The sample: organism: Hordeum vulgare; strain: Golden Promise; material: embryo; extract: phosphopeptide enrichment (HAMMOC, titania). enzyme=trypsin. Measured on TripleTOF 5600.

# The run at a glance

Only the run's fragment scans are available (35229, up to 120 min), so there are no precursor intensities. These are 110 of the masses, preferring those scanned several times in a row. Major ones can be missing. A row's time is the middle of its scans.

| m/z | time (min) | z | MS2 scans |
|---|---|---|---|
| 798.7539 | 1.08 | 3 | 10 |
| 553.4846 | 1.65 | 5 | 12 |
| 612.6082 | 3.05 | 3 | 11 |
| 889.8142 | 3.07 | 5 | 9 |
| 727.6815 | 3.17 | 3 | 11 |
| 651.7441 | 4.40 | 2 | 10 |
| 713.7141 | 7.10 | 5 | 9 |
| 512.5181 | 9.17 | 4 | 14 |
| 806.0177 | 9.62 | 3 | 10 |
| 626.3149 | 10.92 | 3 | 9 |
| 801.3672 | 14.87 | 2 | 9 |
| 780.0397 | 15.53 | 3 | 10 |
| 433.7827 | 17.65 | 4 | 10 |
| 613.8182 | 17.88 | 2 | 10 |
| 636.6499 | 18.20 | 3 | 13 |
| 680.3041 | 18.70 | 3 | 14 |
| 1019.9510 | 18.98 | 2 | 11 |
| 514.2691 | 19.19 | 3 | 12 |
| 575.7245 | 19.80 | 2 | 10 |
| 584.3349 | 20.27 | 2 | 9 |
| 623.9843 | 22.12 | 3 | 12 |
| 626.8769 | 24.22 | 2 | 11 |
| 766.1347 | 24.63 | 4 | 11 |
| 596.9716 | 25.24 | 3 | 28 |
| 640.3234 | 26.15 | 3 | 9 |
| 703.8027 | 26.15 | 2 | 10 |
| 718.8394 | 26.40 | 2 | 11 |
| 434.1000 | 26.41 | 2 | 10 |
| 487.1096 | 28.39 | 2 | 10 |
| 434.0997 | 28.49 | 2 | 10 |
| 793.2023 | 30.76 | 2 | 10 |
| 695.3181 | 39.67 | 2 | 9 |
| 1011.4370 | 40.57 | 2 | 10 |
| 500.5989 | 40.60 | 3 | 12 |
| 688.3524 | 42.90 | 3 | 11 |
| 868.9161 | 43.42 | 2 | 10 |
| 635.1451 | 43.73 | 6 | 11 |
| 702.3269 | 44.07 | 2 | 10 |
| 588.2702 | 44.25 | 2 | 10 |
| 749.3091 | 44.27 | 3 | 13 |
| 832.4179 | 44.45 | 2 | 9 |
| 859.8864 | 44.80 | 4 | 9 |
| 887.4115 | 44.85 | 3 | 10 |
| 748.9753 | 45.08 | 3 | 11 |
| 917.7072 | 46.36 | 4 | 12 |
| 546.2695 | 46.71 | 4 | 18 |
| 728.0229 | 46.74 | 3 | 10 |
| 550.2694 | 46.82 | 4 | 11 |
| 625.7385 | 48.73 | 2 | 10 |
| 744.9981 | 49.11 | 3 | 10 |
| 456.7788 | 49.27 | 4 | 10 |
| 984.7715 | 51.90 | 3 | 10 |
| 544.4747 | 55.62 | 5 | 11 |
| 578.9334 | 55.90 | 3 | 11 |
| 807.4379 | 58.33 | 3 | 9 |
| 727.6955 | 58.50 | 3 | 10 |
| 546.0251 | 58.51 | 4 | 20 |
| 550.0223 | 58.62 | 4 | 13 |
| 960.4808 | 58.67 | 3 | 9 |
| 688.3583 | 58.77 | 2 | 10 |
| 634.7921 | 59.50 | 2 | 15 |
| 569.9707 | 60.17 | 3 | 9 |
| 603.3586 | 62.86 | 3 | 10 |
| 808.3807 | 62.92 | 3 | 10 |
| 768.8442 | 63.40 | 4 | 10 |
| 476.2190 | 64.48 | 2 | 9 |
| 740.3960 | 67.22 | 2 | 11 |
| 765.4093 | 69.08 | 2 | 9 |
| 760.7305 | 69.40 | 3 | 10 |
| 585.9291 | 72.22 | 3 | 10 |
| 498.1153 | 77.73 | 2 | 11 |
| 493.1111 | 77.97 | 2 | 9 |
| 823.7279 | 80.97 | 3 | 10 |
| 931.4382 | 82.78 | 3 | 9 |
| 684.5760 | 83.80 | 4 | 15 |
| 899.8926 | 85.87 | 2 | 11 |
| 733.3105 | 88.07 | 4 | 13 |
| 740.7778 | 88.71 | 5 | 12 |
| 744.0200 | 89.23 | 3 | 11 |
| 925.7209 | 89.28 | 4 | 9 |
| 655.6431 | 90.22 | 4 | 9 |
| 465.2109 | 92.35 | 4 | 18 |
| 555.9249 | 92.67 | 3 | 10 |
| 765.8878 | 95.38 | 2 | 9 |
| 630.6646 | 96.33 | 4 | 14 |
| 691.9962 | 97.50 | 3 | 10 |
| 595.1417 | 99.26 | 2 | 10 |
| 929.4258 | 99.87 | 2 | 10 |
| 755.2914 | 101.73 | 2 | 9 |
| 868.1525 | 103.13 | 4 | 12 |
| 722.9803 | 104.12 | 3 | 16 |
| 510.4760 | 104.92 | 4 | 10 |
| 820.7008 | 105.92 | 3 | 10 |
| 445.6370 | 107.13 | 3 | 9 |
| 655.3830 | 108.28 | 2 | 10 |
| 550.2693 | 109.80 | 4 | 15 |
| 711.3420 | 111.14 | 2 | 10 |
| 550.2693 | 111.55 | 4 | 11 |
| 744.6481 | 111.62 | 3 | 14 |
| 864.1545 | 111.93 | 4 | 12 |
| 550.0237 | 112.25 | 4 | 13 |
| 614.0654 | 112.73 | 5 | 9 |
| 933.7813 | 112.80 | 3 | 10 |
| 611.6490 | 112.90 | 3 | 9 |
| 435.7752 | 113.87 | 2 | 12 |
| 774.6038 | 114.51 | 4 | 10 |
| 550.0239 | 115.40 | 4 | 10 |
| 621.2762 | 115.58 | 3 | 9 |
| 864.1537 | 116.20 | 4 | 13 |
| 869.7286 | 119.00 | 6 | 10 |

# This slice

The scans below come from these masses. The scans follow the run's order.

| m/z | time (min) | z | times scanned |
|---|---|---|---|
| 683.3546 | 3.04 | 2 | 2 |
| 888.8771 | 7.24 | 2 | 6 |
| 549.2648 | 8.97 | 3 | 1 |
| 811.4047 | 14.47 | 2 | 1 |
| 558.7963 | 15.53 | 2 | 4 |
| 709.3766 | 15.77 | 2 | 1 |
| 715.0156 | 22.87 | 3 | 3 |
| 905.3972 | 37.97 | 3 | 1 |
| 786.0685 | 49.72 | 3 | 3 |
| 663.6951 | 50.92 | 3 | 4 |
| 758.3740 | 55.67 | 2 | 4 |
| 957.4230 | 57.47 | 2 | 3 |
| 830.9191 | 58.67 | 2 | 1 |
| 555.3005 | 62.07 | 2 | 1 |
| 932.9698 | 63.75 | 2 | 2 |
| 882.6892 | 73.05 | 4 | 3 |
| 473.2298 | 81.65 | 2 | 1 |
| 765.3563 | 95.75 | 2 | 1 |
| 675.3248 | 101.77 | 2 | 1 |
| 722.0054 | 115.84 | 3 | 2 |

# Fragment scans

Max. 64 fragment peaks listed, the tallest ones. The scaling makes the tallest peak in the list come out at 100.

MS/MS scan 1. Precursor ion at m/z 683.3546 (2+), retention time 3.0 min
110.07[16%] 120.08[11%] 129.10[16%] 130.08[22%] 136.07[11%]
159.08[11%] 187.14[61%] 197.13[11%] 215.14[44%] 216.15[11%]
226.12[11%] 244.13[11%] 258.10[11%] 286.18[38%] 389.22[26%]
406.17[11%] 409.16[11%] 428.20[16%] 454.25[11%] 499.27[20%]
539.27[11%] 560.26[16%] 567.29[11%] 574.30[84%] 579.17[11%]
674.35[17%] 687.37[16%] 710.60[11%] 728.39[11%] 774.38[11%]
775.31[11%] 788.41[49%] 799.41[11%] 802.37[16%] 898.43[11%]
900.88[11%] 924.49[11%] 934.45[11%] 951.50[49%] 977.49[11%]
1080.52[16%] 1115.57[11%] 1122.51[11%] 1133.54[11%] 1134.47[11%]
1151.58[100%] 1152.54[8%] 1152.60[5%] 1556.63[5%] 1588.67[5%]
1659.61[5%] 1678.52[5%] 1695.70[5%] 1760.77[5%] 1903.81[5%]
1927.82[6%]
Assignments: 389.22 [y4] | 574.30 [y6 +GQ] | 687.37 [y7 +L] | 788.41 [y8 +T] | 951.50 [y9 +Y] | 1080.52 [y10 +E] | 1151.58 [y11 +A] | 215.14 [b2 +TL] | 977.49 [b9] | 129.10 [y1-H2O] | 130.08 [y1-NH3] | 244.13 [y2-NH3] | 934.45 [y9-NH3] | 1133.54 [y11-H2O] | 567.29 [y11-H2O²⁺] | 197.13 [b2-H2O] | 560.26 [b5-H2O] | 187.14 [a2] | 674.35 [precursor-H2O²⁺] | 136.07 [immonium Y]
Peptide: TLAEYTLGQGANK
P(correct): 0.99
Not ruled out: -

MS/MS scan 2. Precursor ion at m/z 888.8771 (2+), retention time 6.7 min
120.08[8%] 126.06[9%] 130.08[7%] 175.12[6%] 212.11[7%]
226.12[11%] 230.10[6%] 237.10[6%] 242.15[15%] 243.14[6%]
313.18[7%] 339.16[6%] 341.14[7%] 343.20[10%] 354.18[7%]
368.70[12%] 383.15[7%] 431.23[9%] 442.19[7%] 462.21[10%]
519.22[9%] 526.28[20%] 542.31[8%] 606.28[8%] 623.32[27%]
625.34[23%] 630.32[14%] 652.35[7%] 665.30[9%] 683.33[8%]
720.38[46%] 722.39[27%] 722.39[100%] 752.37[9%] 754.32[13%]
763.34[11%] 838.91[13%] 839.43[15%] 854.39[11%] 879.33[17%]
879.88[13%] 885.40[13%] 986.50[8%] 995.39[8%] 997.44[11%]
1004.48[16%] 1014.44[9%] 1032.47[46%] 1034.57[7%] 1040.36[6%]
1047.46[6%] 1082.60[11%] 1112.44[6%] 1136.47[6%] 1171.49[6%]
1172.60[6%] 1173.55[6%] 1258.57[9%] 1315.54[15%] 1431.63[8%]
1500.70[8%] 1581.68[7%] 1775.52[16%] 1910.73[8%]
Assignments: 175.12 [y1 +R] | 630.32 [y6] | 997.44 [y9 +LSS[Phospho]] | 1171.49 [y11 +SS] | 1315.54 [y13 +GS] | 519.22 [b6] | 986.50 [y10-H3PO4] | 879.88 [precursor-H2O²⁺] | 120.08 [immonium F]
Peptide: DFAGAGSSSLSS[Phospho]PTADAR
P(correct): 0.75
Not ruled out: DFAGAGSSSLS[Phospho]SPTADAR (prob. 0.10)
Too few site-determining ions to place the modification firmly.

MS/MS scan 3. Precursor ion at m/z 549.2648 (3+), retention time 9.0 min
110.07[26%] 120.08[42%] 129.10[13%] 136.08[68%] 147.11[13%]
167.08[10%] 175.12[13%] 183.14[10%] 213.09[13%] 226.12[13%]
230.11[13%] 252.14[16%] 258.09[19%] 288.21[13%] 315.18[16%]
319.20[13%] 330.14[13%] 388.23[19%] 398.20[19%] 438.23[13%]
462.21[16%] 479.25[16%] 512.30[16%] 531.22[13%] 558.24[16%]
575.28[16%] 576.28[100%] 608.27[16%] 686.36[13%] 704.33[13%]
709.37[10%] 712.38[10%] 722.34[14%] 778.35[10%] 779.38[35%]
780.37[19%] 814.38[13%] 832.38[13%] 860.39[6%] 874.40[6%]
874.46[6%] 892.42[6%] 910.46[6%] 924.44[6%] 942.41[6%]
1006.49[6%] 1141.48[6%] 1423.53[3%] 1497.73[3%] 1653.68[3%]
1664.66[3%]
Assignments: 147.11 [y1 +K] | 319.20 [y3 +AT] | 576.28 [y5 +PC[Carbamidomethyl]] | 704.33 [y6 +Q] | 924.44 [y8 +GY] | 462.21 [b4] | 575.28 [b5 +L] | 722.34 [b6 +F] | 779.38 [b7 +G] | 398.20 [b4-CH4SO] | 1006.49 [b9-CH4SO] | 226.12 [internal QP] | 258.09 [internal PC[Carbamidomethyl]] | 120.08 [immonium F] | 136.08 [immonium Y]
Peptide: KGEM[Oxidation]LFGYQPC[Carbamidomethyl]ATK
P(correct): 0.90
Not ruled out: -

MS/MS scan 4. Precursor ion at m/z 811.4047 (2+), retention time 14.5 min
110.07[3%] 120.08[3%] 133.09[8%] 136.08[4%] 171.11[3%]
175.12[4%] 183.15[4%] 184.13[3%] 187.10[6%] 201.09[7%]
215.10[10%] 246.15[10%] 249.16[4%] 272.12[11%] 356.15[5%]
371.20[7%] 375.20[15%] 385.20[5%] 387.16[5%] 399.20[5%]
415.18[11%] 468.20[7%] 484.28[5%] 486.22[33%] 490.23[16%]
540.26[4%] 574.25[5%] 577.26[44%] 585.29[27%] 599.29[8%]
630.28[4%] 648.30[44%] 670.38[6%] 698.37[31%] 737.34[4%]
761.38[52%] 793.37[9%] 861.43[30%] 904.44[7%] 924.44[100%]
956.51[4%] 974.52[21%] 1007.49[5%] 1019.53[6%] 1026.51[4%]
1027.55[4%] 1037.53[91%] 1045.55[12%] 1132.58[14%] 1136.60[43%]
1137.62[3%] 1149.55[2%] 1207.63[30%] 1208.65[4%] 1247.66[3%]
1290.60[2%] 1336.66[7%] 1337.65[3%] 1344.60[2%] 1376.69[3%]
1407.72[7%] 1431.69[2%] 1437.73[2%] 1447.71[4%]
Assignments: 175.12 [y1 +R] | 246.15 [y2 +A] | 375.20 [y3 +E] | 490.23 [y4 +D] | 577.26 [y5 +S] | 648.30 [y6 +A] | 761.38 [y7 +L] | 924.44 [y8 +Y] | 1037.53 [y9 +L] | 1136.60 [y10 +V] | 1207.63 [y11 +A] | 1336.66 [y12 +E] | 1407.72 [y13 +A] | 215.10 [b2 +DV] | 415.18 [b4 +AE] | 486.22 [b5 +A] | 585.29 [b6 +V] | 698.37 [b7 +L] | 861.43 [b8 +Y] | 974.52 [b9 +L] | 1045.55 [b10 +A] | 1132.58 [b11 +S] | 1447.71 [b14 +DEA] | 630.28 [y6-H2O] | 1019.53 [y9-H2O] | 468.20 [b5-H2O] | 956.51 [b9-H2O] | 1027.55 [b10-H2O] | 670.38 [a7] | 201.09 [internal AE] | 136.08 [immonium Y]
Peptide: DVAEAVLYLASDEAR
P(correct): 0.99
Not ruled out: -

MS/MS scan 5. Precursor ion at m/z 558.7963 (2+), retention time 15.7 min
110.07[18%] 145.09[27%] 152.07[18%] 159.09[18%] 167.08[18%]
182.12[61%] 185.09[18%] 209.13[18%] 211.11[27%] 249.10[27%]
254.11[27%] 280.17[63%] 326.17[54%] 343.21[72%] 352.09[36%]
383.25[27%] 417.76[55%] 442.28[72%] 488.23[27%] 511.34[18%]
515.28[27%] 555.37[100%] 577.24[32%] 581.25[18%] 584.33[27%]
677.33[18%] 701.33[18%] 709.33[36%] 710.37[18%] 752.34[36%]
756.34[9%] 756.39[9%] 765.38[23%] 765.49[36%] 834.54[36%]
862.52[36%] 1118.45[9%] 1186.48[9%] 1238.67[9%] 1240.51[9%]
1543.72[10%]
Assignments: 343.21 [y3 +PAR] | 442.28 [y4 +V] | 555.37 [y5 +L] | 765.49 [y7 +PL] | 383.25 [y7²⁺] | 515.28 [y9²⁺ +PS[Phospho]] | 185.09 [b2 +SP] | 352.09 [b3 +S[Phospho]] | 417.76 [y8-H3PO4²⁺] | 167.08 [b2-H2O] | 254.11 [b3-H3PO4]
Peptide: SPS[Phospho]PLLVPAR
P(correct): 0.98
Not ruled out: -

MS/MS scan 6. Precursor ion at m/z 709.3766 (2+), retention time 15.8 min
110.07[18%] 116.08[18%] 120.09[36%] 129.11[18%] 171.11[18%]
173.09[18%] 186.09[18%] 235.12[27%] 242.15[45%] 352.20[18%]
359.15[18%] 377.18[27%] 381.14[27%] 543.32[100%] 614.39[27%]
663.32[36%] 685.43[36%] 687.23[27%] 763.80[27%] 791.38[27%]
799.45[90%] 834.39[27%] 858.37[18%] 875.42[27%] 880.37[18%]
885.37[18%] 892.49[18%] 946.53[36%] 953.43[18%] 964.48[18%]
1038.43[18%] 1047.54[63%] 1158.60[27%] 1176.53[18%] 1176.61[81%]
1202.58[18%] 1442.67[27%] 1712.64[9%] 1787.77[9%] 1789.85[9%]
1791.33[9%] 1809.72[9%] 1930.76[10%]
Assignments: 543.32 [y5] | 799.45 [y8 +NAA] | 946.53 [y9 +F] | 1047.54 [y10 +T] | 1176.61 [y11 +E] | 242.15 [b2 +LQ] | 875.42 [b8] | 1158.60 [y11-H2O] | 359.15 [internal QET]
Peptide: LQETFNAAPGTLR
P(correct): 0.90
Not ruled out: -

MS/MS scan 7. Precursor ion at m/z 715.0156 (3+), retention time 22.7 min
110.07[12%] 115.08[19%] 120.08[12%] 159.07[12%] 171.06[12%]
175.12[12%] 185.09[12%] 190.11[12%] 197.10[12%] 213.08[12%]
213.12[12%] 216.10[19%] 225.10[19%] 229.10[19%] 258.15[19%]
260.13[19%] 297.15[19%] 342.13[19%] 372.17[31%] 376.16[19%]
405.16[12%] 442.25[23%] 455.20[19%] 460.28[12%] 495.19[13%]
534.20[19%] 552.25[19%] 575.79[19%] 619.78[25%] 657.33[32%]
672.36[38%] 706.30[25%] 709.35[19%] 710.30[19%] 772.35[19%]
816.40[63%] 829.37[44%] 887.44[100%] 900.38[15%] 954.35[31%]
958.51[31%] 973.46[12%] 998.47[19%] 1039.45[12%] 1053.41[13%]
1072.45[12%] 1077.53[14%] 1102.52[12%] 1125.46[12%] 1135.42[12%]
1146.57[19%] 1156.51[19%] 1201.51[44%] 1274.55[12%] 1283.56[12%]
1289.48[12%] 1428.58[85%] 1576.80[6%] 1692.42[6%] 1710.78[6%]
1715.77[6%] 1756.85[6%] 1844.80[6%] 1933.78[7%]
Assignments: 460.28 [y4] | 672.36 [y6 +PD] | 816.40 [y8 +GS] | 887.44 [y9 +A] | 1146.57 [y12 +STA] | 225.10 [b2 +SH] | 372.17 [b3 +F] | 657.33 [b6 +TLA] | 772.35 [b7 +D] | 829.37 [b8 +G] | 455.20 [b4-H2O] | 619.78 [b13-H2O²⁺] | 709.35 [precursor-NH3³⁺] | 216.10 [internal AGS] | 342.13 [internal PDE] | 110.07 [immonium H]
Peptide: SHFTLADGPASTAAGSPDEIAK
P(correct): 0.90
Not ruled out: -

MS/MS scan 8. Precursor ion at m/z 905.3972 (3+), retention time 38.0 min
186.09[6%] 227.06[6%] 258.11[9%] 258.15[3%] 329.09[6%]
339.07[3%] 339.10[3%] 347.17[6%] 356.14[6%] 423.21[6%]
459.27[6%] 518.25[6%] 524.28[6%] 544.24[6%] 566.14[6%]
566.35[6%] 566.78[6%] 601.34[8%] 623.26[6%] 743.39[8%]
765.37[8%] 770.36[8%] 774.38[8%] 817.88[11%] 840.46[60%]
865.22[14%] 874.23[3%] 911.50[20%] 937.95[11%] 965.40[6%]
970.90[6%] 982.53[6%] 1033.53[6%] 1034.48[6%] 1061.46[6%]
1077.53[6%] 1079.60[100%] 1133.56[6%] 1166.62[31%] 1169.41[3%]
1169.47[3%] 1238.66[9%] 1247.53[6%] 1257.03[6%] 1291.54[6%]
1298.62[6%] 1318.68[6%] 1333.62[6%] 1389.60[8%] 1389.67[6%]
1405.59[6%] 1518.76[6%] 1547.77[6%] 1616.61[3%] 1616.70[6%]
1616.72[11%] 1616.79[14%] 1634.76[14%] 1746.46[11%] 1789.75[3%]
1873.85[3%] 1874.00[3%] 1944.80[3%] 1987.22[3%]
Assignments: 840.46 [y8] | 911.50 [y9 +A] | 982.53 [y10 +A] | 1079.60 [y11 +P] | 1166.62 [y12 +S] | 1333.62 [y13 +S[Phospho]]
Peptide: MNTSNGM[Oxidation]ISAPSSSS[Phospho]SPAANPQSPGIK
P(correct): 0.15
Not ruled out: M[Oxidation]NTSNGMISAPSSSS[Phospho]SPAANPQSPGIK (prob. 0.10); M[Oxidation]NTSNGMIS[Phospho]APSSSSSPAANPQSPGIK (prob. 0.10); M[Oxidation]NTSNGMISAPS[Phospho]SSSSPAANPQSPGIK (prob. 0.05)
Too few site-determining ions to place the modification firmly.

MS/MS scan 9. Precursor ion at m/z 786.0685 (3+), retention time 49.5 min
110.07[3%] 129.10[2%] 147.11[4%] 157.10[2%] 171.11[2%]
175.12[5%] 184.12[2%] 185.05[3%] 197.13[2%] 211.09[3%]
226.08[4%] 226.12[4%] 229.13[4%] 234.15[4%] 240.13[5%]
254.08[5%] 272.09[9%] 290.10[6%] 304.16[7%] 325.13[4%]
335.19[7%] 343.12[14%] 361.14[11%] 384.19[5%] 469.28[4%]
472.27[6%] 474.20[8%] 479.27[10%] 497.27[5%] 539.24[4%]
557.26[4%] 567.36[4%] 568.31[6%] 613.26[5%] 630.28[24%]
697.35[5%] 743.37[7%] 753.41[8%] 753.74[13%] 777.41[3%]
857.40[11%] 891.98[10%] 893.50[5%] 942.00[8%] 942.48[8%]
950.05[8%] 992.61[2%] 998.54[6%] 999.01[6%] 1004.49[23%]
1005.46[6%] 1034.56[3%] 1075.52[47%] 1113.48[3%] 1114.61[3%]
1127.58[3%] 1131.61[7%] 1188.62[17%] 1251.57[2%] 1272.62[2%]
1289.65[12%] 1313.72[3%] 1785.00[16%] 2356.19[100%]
Assignments: 147.11 [y1 +K] | 234.15 [y2 +S] | 335.19 [y3 +T] | 1034.56 [y9] | 1131.61 [y10 +P] | 942.00 [y16²⁺] | 998.54 [y17²⁺ +I] | 290.10 [b3 +DSS] | 361.14 [b4 +A] | 129.10 [y1-H2O] | 1114.61 [y10-NH3] | 1313.72 [y12-H3PO4] | 697.35 [y12-H2O²⁺] | 1785.00 [y16-H3PO4] | 272.09 [b3-H2O] | 343.12 [b4-H2O] | 557.26 [b6-H2O] | 1127.58 [b11-H3PO4] | 753.41 [precursor-H3PO4³⁺] | 2356.19 [precursor] | 753.74 [precursor-H3PO4³⁺ isotope]
Peptide: DSSAITIEKLS[Phospho]PLKEETVTSK
P(correct): 0.85
Not ruled out: -

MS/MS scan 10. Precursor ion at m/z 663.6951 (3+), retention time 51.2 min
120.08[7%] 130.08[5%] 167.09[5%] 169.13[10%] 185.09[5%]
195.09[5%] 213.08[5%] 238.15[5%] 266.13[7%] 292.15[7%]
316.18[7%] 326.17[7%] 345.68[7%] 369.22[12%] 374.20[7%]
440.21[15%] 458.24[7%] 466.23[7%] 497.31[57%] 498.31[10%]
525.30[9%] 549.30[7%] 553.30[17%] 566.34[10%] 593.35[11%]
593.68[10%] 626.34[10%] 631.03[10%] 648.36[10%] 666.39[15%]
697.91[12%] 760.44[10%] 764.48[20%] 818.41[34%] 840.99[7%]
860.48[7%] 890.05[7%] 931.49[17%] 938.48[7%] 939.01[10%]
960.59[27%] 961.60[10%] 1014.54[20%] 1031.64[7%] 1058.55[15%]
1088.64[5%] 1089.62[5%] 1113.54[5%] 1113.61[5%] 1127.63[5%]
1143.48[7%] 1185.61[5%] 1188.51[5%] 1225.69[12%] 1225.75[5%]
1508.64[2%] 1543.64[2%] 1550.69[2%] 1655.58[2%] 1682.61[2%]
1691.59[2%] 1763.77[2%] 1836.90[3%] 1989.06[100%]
Assignments: 497.31 [y4] | 938.48 [y17²⁺] | 326.17 [b3 +IPD] | 553.30 [b5 +LN] | 666.39 [b6 +L] | 860.48 [b8 +HG] | 931.49 [b9 +A] | 1127.63 [b11 +PV] | 566.34 [y5-H3PO4] | 764.48 [y7-H3PO4] | 960.59 [y9-H3PO4] | 1031.64 [y10-H3PO4] | 1088.64 [y11-H3PO4] | 840.99 [y16-H3PO4²⁺] | 697.91 [b14-H3PO4²⁺] | 631.03 [precursor-H3PO4³⁺] | 266.13 [internal HGA]
Peptide: IPDLNLHGAPVVVS[Phospho]PPRK
P(correct): 0.99
Not ruled out: -

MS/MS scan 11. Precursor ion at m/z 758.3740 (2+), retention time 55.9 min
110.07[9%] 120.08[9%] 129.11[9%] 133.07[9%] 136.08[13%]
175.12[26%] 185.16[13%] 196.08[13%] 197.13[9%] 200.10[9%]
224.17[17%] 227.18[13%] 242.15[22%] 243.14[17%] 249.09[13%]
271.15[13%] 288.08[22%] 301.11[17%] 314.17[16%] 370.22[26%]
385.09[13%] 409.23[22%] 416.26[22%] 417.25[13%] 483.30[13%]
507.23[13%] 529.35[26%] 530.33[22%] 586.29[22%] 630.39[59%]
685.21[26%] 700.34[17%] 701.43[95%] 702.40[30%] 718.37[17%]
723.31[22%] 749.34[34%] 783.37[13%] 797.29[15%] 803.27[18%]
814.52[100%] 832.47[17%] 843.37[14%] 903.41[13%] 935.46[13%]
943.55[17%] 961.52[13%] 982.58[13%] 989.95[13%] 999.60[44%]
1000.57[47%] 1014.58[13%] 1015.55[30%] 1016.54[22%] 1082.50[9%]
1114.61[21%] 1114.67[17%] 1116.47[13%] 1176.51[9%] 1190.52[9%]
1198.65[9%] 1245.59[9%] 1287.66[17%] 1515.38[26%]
Assignments: 175.12 [y1 +R] | 416.26 [y3 +LQ] | 529.35 [y4 +L] | 630.39 [y5 +T] | 701.43 [y6 +A] | 814.52 [y7 +I] | 999.60 [y9 +GQ] | 1114.61 [y10 +D] | 982.58 [y9-NH3] | 685.21 [b7-NH3] | 797.29 [b8-H2O] | 288.08 [internal N[Deamidated]GD] | 301.11 [internal DGQ]
Peptide: NN[Deamidated]GDDGQIATLLQR
P(correct): 0.85
Not ruled out: N[Deamidated]NGDDGQIATLLQR (prob. 0.10)
Too few site-determining ions to place the modification firmly.

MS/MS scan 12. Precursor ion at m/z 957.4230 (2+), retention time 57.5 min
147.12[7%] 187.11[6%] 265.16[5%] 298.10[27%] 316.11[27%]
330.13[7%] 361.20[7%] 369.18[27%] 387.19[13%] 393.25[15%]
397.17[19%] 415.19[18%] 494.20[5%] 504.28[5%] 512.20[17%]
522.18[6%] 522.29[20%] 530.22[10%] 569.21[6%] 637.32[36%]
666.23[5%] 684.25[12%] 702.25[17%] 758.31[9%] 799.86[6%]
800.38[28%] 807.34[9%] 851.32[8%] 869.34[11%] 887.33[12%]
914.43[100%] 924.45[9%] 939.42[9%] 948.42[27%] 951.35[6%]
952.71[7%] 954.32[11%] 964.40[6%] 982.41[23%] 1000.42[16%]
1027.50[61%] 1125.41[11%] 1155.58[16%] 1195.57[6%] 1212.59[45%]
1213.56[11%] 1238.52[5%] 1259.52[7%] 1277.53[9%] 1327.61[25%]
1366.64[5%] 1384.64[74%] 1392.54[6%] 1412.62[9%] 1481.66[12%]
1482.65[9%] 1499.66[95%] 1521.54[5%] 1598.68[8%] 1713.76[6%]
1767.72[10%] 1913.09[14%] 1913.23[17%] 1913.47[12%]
Assignments: 393.25 [y3 +FVK] | 522.29 [y4 +E] | 637.32 [y5 +D] | 800.38 [y6 +Y] | 914.43 [y7 +N] | 1027.50 [y8 +I] | 1155.58 [y9 +Q] | 1212.59 [y10 +G] | 1327.61 [y11 +D] | 1384.64 [y12 +G] | 1499.66 [y13 +D] | 799.86 [y14²⁺ +V] | 1713.76 [y15 +D] | 316.11 [b3 +EAD] | 415.19 [b4 +V] | 530.22 [b5 +D] | 702.25 [b7 +GD] | 887.33 [b9 +GQ] | 1000.42 [b10 +I] | 1277.53 [b12 +NY] | 1392.54 [b13 +D] | 1767.72 [b16 +EFV] | 504.28 [y4-H2O] | 1195.57 [y10-NH3] | 1366.64 [y12-H2O] | 1481.66 [y13-H2O] | 1482.65 [y13-NH3] | 298.10 [b3-H2O] | 397.17 [b4-H2O] | 512.20 [b5-H2O] | 569.21 [b6-H2O] | 684.25 [b7-H2O] | 869.34 [b9-H2O] | 982.41 [b10-H2O] | 1259.52 [b12-H2O] | 948.42 [precursor-H2O²⁺] | 522.18 [internal NYDE]
Peptide: EADVDGDGQINYDEFVK
P(correct): 0.99
Not ruled out: -

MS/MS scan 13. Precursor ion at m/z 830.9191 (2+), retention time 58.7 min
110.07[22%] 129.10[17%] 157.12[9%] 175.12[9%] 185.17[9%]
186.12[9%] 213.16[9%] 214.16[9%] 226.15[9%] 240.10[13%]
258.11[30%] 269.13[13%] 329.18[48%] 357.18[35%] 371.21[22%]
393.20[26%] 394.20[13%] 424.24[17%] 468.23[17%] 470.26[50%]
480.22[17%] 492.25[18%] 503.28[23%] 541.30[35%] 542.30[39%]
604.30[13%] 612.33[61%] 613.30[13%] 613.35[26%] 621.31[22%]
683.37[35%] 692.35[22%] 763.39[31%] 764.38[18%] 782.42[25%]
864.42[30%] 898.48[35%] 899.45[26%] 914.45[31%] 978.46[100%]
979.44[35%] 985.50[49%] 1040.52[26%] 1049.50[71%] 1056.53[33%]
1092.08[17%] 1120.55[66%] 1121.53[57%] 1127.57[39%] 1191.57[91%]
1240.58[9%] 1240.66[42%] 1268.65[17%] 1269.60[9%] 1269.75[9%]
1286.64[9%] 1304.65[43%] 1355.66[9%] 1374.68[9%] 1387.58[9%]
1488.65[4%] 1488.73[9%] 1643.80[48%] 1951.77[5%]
Assignments: 175.12 [y1 +R] | 393.20 [y3 +AM[Oxidation]] | 621.31 [y5 +EV] | 692.35 [y6 +A] | 763.39 [y7 +A] | 864.42 [y8 +T] | 978.46 [y9 +N] | 1049.50 [y10 +A] | 1120.55 [y11 +A] | 1191.57 [y12 +A] | 1304.65 [y13 +L] | 258.11 [b3 +AAD] | 357.18 [b4 +V] | 470.26 [b5 +L] | 541.30 [b6 +A] | 612.33 [b7 +A] | 683.37 [b8 +A] | 898.48 [b10 +NT] | 1040.52 [b12 +AA] | 1268.65 [b14 +EV] | 985.50 [y10-CH4SO] | 1240.66 [y13-CH4SO] | 1286.64 [y13-H2O] | 240.10 [b3-H2O] | 329.18 [a4]
Peptide: AADVLAAANTAAEVAM[Oxidation]R
P(correct): 0.99
Not ruled out: -

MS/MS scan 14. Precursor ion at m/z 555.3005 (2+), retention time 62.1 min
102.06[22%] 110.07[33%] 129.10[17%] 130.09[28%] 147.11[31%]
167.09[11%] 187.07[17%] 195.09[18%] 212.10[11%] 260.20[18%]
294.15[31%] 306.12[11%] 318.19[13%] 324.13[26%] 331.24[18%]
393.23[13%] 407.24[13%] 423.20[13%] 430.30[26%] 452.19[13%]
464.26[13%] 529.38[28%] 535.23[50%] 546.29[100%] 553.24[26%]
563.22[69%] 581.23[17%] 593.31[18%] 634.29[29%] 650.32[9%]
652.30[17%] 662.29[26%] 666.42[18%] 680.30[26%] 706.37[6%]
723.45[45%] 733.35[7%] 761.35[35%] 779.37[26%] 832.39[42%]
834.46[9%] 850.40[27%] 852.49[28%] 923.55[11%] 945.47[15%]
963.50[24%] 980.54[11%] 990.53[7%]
Assignments: 147.11 [y1 +K] | 260.20 [y2 +L] | 331.24 [y3 +A] | 430.30 [y4 +V] | 529.38 [y5 +V] | 666.42 [y6 +H] | 723.45 [y7 +G] | 852.49 [y8 +E] | 923.55 [y9 +A] | 980.54 [y10 +G] | 187.07 [b2 +EG] | 581.23 [b6] | 680.30 [b7 +V] | 779.37 [b8 +V] | 850.40 [b9 +A] | 963.50 [b10 +L] | 129.10 [y1-H2O] | 130.09 [y1-NH3] | 563.22 [b6-H2O] | 662.29 [b7-H2O] | 761.35 [b8-H2O] | 832.39 [b9-H2O] | 945.47 [b10-H2O] | 102.06 [a1] | 553.24 [a6] | 652.30 [a7] | 546.29 [precursor-H2O²⁺] | 167.09 [internal GH-CO] | 195.09 [internal GH] | 294.15 [internal GHV] | 324.13 [internal EGH] | 393.23 [internal GHVV] | 407.24 [internal HVVA] | 110.07 [immonium H]
Peptide: EGAEGHVVALK
P(correct): 0.99
Not ruled out: -

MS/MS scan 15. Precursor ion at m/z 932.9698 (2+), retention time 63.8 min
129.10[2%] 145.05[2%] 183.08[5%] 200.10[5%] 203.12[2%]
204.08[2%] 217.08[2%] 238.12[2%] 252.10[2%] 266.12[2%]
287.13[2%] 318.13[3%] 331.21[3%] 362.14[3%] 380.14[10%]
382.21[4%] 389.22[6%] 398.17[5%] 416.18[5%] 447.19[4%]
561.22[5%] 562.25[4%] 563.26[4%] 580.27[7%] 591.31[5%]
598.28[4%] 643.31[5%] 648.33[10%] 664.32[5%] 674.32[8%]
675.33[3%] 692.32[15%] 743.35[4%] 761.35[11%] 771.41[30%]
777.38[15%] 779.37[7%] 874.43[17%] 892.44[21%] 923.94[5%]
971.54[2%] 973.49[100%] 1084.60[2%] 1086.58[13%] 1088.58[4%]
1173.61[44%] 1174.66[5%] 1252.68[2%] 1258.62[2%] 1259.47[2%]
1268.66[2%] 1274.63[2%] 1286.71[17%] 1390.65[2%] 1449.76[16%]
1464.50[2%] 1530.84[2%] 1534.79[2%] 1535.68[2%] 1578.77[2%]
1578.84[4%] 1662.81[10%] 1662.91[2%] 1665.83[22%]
Assignments: 591.31 [y5] | 648.33 [y6 +G] | 777.38 [y7 +E] | 973.49 [y9 +PV] | 1086.58 [y10 +I] | 1173.61 [y11 +S] | 1286.71 [y12 +I] | 1449.76 [y13 +Y] | 1578.77 [y14 +E] | 1665.83 [y15 +S] | 200.10 [b2 +AQ] | 416.18 [b4 +SE] | 692.32 [b6 +YI] | 779.37 [b7 +S] | 892.44 [b8 +I] | 1088.58 [b10 +PV] | 1274.63 [b12 +EG] | 1662.81 [b15 +PYK] | 183.08 [b2-NH3] | 398.17 [b4-H2O] | 561.22 [b5-H2O] | 674.32 [b6-H2O] | 761.35 [b7-H2O] | 874.43 [b8-H2O] | 217.08 [internal SE] | 643.31 [internal PVEGPY]
Peptide: AQSEYISIPVEGPYKPS
P(correct): 0.99
Not ruled out: -

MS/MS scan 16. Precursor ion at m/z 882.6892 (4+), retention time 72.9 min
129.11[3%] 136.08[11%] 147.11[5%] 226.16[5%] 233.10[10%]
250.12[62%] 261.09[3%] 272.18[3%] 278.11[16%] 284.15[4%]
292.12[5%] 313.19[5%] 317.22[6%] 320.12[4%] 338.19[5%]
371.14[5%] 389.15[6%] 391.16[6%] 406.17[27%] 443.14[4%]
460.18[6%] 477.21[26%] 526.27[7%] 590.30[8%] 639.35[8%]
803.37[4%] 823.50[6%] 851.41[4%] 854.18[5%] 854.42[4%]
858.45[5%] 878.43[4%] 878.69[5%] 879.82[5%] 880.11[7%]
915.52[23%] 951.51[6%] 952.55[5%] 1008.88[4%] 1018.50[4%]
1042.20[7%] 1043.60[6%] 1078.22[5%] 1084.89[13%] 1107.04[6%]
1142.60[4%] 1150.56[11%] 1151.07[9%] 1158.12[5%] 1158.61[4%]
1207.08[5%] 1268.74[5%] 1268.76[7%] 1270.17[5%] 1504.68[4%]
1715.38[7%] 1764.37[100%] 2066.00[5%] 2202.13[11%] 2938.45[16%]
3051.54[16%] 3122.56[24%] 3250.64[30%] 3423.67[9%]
Assignments: 147.11 [y1 +K] | 317.22 [y3 +VA] | 915.52 [y9] | 1043.60 [y10 +K] | 1268.76 [y12 +PK] | 2066.00 [y19] | 1107.04 [y20²⁺ +F] | 1150.56 [y21²⁺ +S] | 1207.08 [y22²⁺ +I] | 2938.45 [y27] | 3051.54 [y28 +I] | 3122.56 [y29 +A] | 3250.64 [y30 +Q] | 854.18 [y31⁴⁺ +Y] | 278.11 [b2 +NY] | 406.17 [b3 +Q] | 477.21 [b4 +A] | 590.30 [b5 +I] | 2202.13 [y21-H3PO4] | 1158.12 [y22-H3PO4²⁺] | 1270.17 [y24-H3PO4²⁺] | 261.09 [b2-NH3] | 389.15 [b3-NH3] | 460.18 [b4-NH3] | 250.12 [a2] | 878.43 [precursor-NH3⁴⁺] | 1764.37 [precursor²⁺] | 136.08 [immonium Y] | 854.42 [y31⁴⁺ isotope]
Peptide: NYQAISTISHISFAEDESVS[Phospho]PKKPTSIAEVAK
P(correct): 0.70
Not ruled out: NYQAISTISHISFAEDES[Phospho]VSPKKPTSIAEVAK (prob. 0.15)
Too few site-determining ions to place the modification firmly.

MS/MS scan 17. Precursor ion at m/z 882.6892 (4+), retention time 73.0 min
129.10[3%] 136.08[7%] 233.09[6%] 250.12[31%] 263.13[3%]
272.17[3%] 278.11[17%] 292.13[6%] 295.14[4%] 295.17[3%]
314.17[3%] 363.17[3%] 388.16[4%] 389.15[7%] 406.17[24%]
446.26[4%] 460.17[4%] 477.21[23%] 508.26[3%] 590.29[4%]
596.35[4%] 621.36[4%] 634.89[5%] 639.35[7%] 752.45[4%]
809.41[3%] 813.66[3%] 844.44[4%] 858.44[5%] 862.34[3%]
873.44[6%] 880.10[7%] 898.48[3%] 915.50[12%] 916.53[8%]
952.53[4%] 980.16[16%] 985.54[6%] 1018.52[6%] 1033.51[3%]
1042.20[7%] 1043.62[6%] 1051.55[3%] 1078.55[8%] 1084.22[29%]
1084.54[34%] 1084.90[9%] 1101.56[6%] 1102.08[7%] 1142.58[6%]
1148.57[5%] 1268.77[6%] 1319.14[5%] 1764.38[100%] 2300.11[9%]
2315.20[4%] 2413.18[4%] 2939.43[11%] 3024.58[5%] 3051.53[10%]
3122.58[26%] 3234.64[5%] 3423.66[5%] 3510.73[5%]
Assignments: 446.26 [y4] | 915.50 [y9] | 1043.62 [y10 +K] | 1268.77 [y12 +PK] | 634.89 [y12²⁺] | 1033.51 [y19²⁺] | 2300.11 [y21 +SF] | 2413.18 [y22 +I] | 1319.14 [y24²⁺ +SH] | 980.16 [y27³⁺ +STI] | 3051.53 [y28 +I] | 3122.58 [y29 +A] | 1084.22 [y30³⁺ +Q] | 278.11 [b2 +NY] | 406.17 [b3 +Q] | 477.21 [b4 +A] | 590.29 [b5 +I] | 898.48 [y9-NH3] | 1101.56 [y21-H3PO4²⁺] | 2315.20 [y22-H3PO4] | 3024.58 [y29-H3PO4] | 388.16 [b3-H2O] | 389.15 [b3-NH3] | 460.17 [b4-NH3] | 873.44 [b8-H2O] | 250.12 [a2] | 1764.38 [precursor²⁺] | 136.08 [immonium Y]
Peptide: NYQAISTISHISFAEDESVS[Phospho]PKKPTSIAEVAK
P(correct): 0.65
Not ruled out: NYQAISTISHISFAEDES[Phospho]VSPKKPTSIAEVAK (prob. 0.20)
Too few site-determining ions to place the modification firmly.

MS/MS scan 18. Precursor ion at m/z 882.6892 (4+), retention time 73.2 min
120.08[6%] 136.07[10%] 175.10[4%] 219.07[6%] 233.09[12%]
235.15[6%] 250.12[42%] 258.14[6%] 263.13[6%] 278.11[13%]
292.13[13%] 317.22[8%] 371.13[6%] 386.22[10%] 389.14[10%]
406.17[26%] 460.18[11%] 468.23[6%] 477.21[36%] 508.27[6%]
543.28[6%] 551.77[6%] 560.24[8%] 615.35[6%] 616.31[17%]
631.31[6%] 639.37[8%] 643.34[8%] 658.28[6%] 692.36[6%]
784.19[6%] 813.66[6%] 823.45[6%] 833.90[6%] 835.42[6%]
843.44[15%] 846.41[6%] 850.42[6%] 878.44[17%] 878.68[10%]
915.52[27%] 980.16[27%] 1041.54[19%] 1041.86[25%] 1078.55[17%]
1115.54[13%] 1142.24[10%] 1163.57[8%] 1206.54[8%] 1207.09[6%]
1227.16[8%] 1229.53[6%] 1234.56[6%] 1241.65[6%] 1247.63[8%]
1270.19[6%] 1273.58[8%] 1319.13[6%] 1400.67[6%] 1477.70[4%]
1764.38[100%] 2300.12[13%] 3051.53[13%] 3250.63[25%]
Assignments: 317.22 [y3 +VAK] | 915.52 [y9] | 2300.12 [y21] | 1207.09 [y22²⁺ +I] | 1319.13 [y24²⁺ +SH] | 980.16 [y27³⁺ +STI] | 3051.53 [y28 +I] | 1041.54 [y29³⁺ +A] | 3250.63 [y30 +Q] | 406.17 [b3 +NYQ] | 477.21 [b4 +A] | 1115.54 [b10] | 389.14 [b3-NH3] | 460.18 [b4-NH3] | 1234.56 [b22-NH3²⁺] | 1400.67 [b26-H3PO4²⁺] | 250.12 [a2] | 878.44 [precursor-NH3⁴⁺] | 1764.38 [precursor²⁺] | 292.13 [internal YQ] | 136.07 [immonium Y]
Peptide: NYQAISTISHISFAEDESVS[Phospho]PKKPTSIAEVAK
P(correct): 0.65
Not ruled out: NYQAISTISHISFAEDES[Phospho]VSPKKPTSIAEVAK (prob. 0.15); NYQAISTISHIS[Phospho]FAEDESVSPKKPTSIAEVAK (prob. 0.10)
Too few site-determining ions to place the modification firmly.

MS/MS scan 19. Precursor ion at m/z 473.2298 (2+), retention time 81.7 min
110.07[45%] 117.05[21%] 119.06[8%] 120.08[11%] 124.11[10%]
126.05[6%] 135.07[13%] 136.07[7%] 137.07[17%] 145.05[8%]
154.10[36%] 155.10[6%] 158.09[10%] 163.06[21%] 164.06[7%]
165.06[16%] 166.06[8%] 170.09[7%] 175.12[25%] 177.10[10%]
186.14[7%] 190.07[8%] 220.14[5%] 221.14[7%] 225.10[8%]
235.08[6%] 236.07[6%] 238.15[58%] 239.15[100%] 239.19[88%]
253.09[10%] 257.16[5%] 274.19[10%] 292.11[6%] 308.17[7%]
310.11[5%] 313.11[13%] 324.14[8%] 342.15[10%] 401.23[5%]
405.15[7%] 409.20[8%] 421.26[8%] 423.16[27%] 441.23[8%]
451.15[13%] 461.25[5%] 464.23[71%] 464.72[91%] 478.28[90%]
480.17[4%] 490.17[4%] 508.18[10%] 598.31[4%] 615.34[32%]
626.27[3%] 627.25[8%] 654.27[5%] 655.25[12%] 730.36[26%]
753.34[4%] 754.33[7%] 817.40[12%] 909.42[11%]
Assignments: 175.12 [y1 +R] | 274.19 [y2 +V] | 421.26 [y3 +F] | 478.28 [y4 +G] | 615.34 [y5 +H] | 308.17 [y5²⁺] | 730.36 [y6 +D] | 817.40 [y7 +S] | 409.20 [y7²⁺] | 257.16 [y2-NH3] | 461.25 [y4-NH3] | 598.31 [y5-NH3] | 313.11 [b3-H2O] | 451.15 [b4-NH3] | 508.18 [b5-NH3] | 654.27 [b6-H2O] | 655.25 [b6-NH3] | 753.34 [b7-H2O] | 754.33 [b7-NH3] | 464.23 [precursor-H2O²⁺] | 464.72 [precursor-NH3²⁺] | 225.10 [internal DH-CO] | 253.09 [internal DH] | 441.23 [internal HGFV] | 110.07 [immonium H] | 120.08 [immonium F]
Peptide: QSDHGFVR
P(correct): 0.99
Not ruled out: -

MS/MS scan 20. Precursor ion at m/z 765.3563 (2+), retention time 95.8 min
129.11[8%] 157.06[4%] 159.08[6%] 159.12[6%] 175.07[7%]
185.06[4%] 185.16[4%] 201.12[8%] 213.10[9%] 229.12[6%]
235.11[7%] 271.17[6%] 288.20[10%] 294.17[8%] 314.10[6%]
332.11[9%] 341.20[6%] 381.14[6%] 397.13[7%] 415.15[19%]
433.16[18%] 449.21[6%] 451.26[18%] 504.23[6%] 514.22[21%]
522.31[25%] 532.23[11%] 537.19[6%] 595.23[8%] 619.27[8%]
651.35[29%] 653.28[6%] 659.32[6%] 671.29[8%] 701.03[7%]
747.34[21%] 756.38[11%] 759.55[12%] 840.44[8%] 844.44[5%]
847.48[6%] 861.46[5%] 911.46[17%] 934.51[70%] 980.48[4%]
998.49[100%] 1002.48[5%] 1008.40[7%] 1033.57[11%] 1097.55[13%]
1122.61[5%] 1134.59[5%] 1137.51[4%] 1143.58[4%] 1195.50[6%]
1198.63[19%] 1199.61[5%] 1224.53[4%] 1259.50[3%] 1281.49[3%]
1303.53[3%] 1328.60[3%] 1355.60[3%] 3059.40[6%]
Assignments: 288.20 [y2 +LR] | 451.26 [y3 +Y] | 522.31 [y4 +A] | 651.35 [y5 +E] | 911.46 [y7 +M[Oxidation]I] | 998.49 [y8 +S] | 1097.55 [y9 +V] | 1198.63 [y10 +T] | 332.11 [b3 +SDE] | 433.16 [b4 +T] | 532.23 [b5 +V] | 619.27 [b6 +S] | 1008.40 [b9 +M[Oxidation]IE] | 1355.60 [b12 +AYL] | 271.17 [y2-NH3] | 980.48 [y8-H2O] | 185.06 [b2-H2O] | 314.10 [b3-H2O] | 415.15 [b4-H2O] | 514.22 [b5-H2O] | 175.07 [a2] | 504.23 [a5] | 201.12 [internal TV] | 235.11 [internal AY]
Peptide: SDETVSM[Oxidation]IEAYLR
P(correct): 0.90
Not ruled out: -

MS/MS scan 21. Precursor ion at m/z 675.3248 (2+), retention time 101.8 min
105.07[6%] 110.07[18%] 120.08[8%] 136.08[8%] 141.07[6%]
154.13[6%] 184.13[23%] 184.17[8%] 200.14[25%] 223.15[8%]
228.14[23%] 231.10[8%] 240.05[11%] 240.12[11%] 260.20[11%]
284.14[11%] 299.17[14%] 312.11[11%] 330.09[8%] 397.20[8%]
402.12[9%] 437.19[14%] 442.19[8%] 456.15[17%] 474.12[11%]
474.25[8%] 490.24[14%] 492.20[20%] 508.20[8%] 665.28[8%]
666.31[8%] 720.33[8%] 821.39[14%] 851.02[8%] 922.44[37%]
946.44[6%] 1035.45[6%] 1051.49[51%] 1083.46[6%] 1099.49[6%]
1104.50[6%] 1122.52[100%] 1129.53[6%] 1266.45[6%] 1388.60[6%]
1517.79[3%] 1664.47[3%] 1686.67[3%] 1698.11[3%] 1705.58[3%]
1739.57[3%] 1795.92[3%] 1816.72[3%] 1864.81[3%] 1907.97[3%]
Assignments: 260.20 [y2 +LK] | 821.39 [y7] | 922.44 [y8 +T] | 1051.49 [y9 +E] | 1122.52 [y10 +A] | 299.17 [b3 +NLA] | 1104.50 [y10-H2O] | 200.14 [a2] | 666.31 [precursor-H2O²⁺] | 231.10 [internal ET]
Peptide: NLAETTTEDDLK
P(correct): 0.90
Not ruled out: -

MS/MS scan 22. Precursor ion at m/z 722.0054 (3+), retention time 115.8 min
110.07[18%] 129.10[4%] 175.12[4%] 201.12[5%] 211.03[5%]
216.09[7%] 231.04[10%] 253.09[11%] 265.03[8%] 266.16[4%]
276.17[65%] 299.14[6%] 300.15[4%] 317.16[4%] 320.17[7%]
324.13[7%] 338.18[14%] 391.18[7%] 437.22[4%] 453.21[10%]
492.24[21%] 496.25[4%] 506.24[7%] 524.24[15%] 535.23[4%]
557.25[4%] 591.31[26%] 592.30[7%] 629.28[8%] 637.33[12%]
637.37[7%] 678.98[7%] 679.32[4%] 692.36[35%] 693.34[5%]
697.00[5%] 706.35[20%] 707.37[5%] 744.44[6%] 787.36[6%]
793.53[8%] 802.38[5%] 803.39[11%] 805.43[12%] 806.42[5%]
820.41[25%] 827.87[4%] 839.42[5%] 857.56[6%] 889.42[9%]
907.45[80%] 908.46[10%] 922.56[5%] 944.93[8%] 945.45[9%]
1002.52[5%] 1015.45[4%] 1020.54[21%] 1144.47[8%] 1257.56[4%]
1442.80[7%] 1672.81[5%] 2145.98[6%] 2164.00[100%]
Assignments: 175.12 [y1 +R] | 276.17 [y2 +T] | 492.24 [y4 +TD] | 591.31 [y5 +V] | 692.36 [y6 +T] | 820.41 [y7 +Q] | 907.45 [y8 +S] | 1020.54 [y9 +L] | 201.12 [b2 +SL] | 338.18 [b3 +H] | 453.21 [b4 +D] | 524.24 [b5 +A] | 637.33 [b6 +L] | 1144.47 [b8 +C[Glutathione]V] | 1257.56 [b9 +L] | 629.28 [b9²⁺] | 787.36 [b12²⁺ +SQT] | 944.93 [b15²⁺ +VTD] | 803.39 [y7-NH3] | 889.42 [y8-H2O] | 1002.52 [y9-H2O] | 320.17 [b3-H2O] | 506.24 [b5-H2O] | 827.87 [b13-H2O²⁺] | 496.25 [a5] | 2164.00 [precursor] | 253.09 [internal HD] | 437.22 [internal LHDA] | 110.07 [immonium H]
Peptide: SLHDALC[Glutathione]VLSQTVTDTR
P(correct): 0.85
Not ruled out: -

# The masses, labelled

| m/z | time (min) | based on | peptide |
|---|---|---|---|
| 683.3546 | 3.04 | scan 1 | TLAEYTLGQGANK |
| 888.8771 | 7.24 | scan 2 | DFAGAGSSSLSS[Phospho]PTADAR (site uncertain) |
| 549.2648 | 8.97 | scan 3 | KGEM[Oxidation]LFGYQPC[Carbamidomethyl]ATK |
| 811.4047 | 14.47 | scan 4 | DVAEAVLYLASDEAR |
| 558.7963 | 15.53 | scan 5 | SPS[Phospho]PLLVPAR |
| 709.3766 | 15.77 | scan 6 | LQETFNAAPGTLR |
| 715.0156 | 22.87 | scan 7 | SHFTLADGPASTAAGSPDEIAK |
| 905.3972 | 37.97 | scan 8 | MNTSNGM[Oxidation]ISAPSSSS[Phospho]SPAANPQSPGIK (only a guess) |
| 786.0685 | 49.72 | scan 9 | DSSAITIEKLS[Phospho]PLKEETVTSK |
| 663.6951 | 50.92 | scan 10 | IPDLNLHGAPVVVS[Phospho]PPRK |
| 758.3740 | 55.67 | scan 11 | NN[Deamidated]GDDGQIATLLQR (site uncertain) |
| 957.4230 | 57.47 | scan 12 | EADVDGDGQINYDEFVK |
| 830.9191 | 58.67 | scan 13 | AADVLAAANTAAEVAM[Oxidation]R |
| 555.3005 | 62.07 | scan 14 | EGAEGHVVALK |
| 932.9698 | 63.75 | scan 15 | AQSEYISIPVEGPYKPS |
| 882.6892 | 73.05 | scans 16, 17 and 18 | NYQAISTISHISFAEDESVS[Phospho]PKKPTSIAEVAK (site uncertain) |
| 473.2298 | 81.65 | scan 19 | QSDHGFVR |
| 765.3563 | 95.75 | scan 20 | SDETVSM[Oxidation]IEAYLR |
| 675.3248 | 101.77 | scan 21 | NLAETTTEDDLK |
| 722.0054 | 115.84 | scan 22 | SLHDALC[Glutathione]VLSQTVTDTR |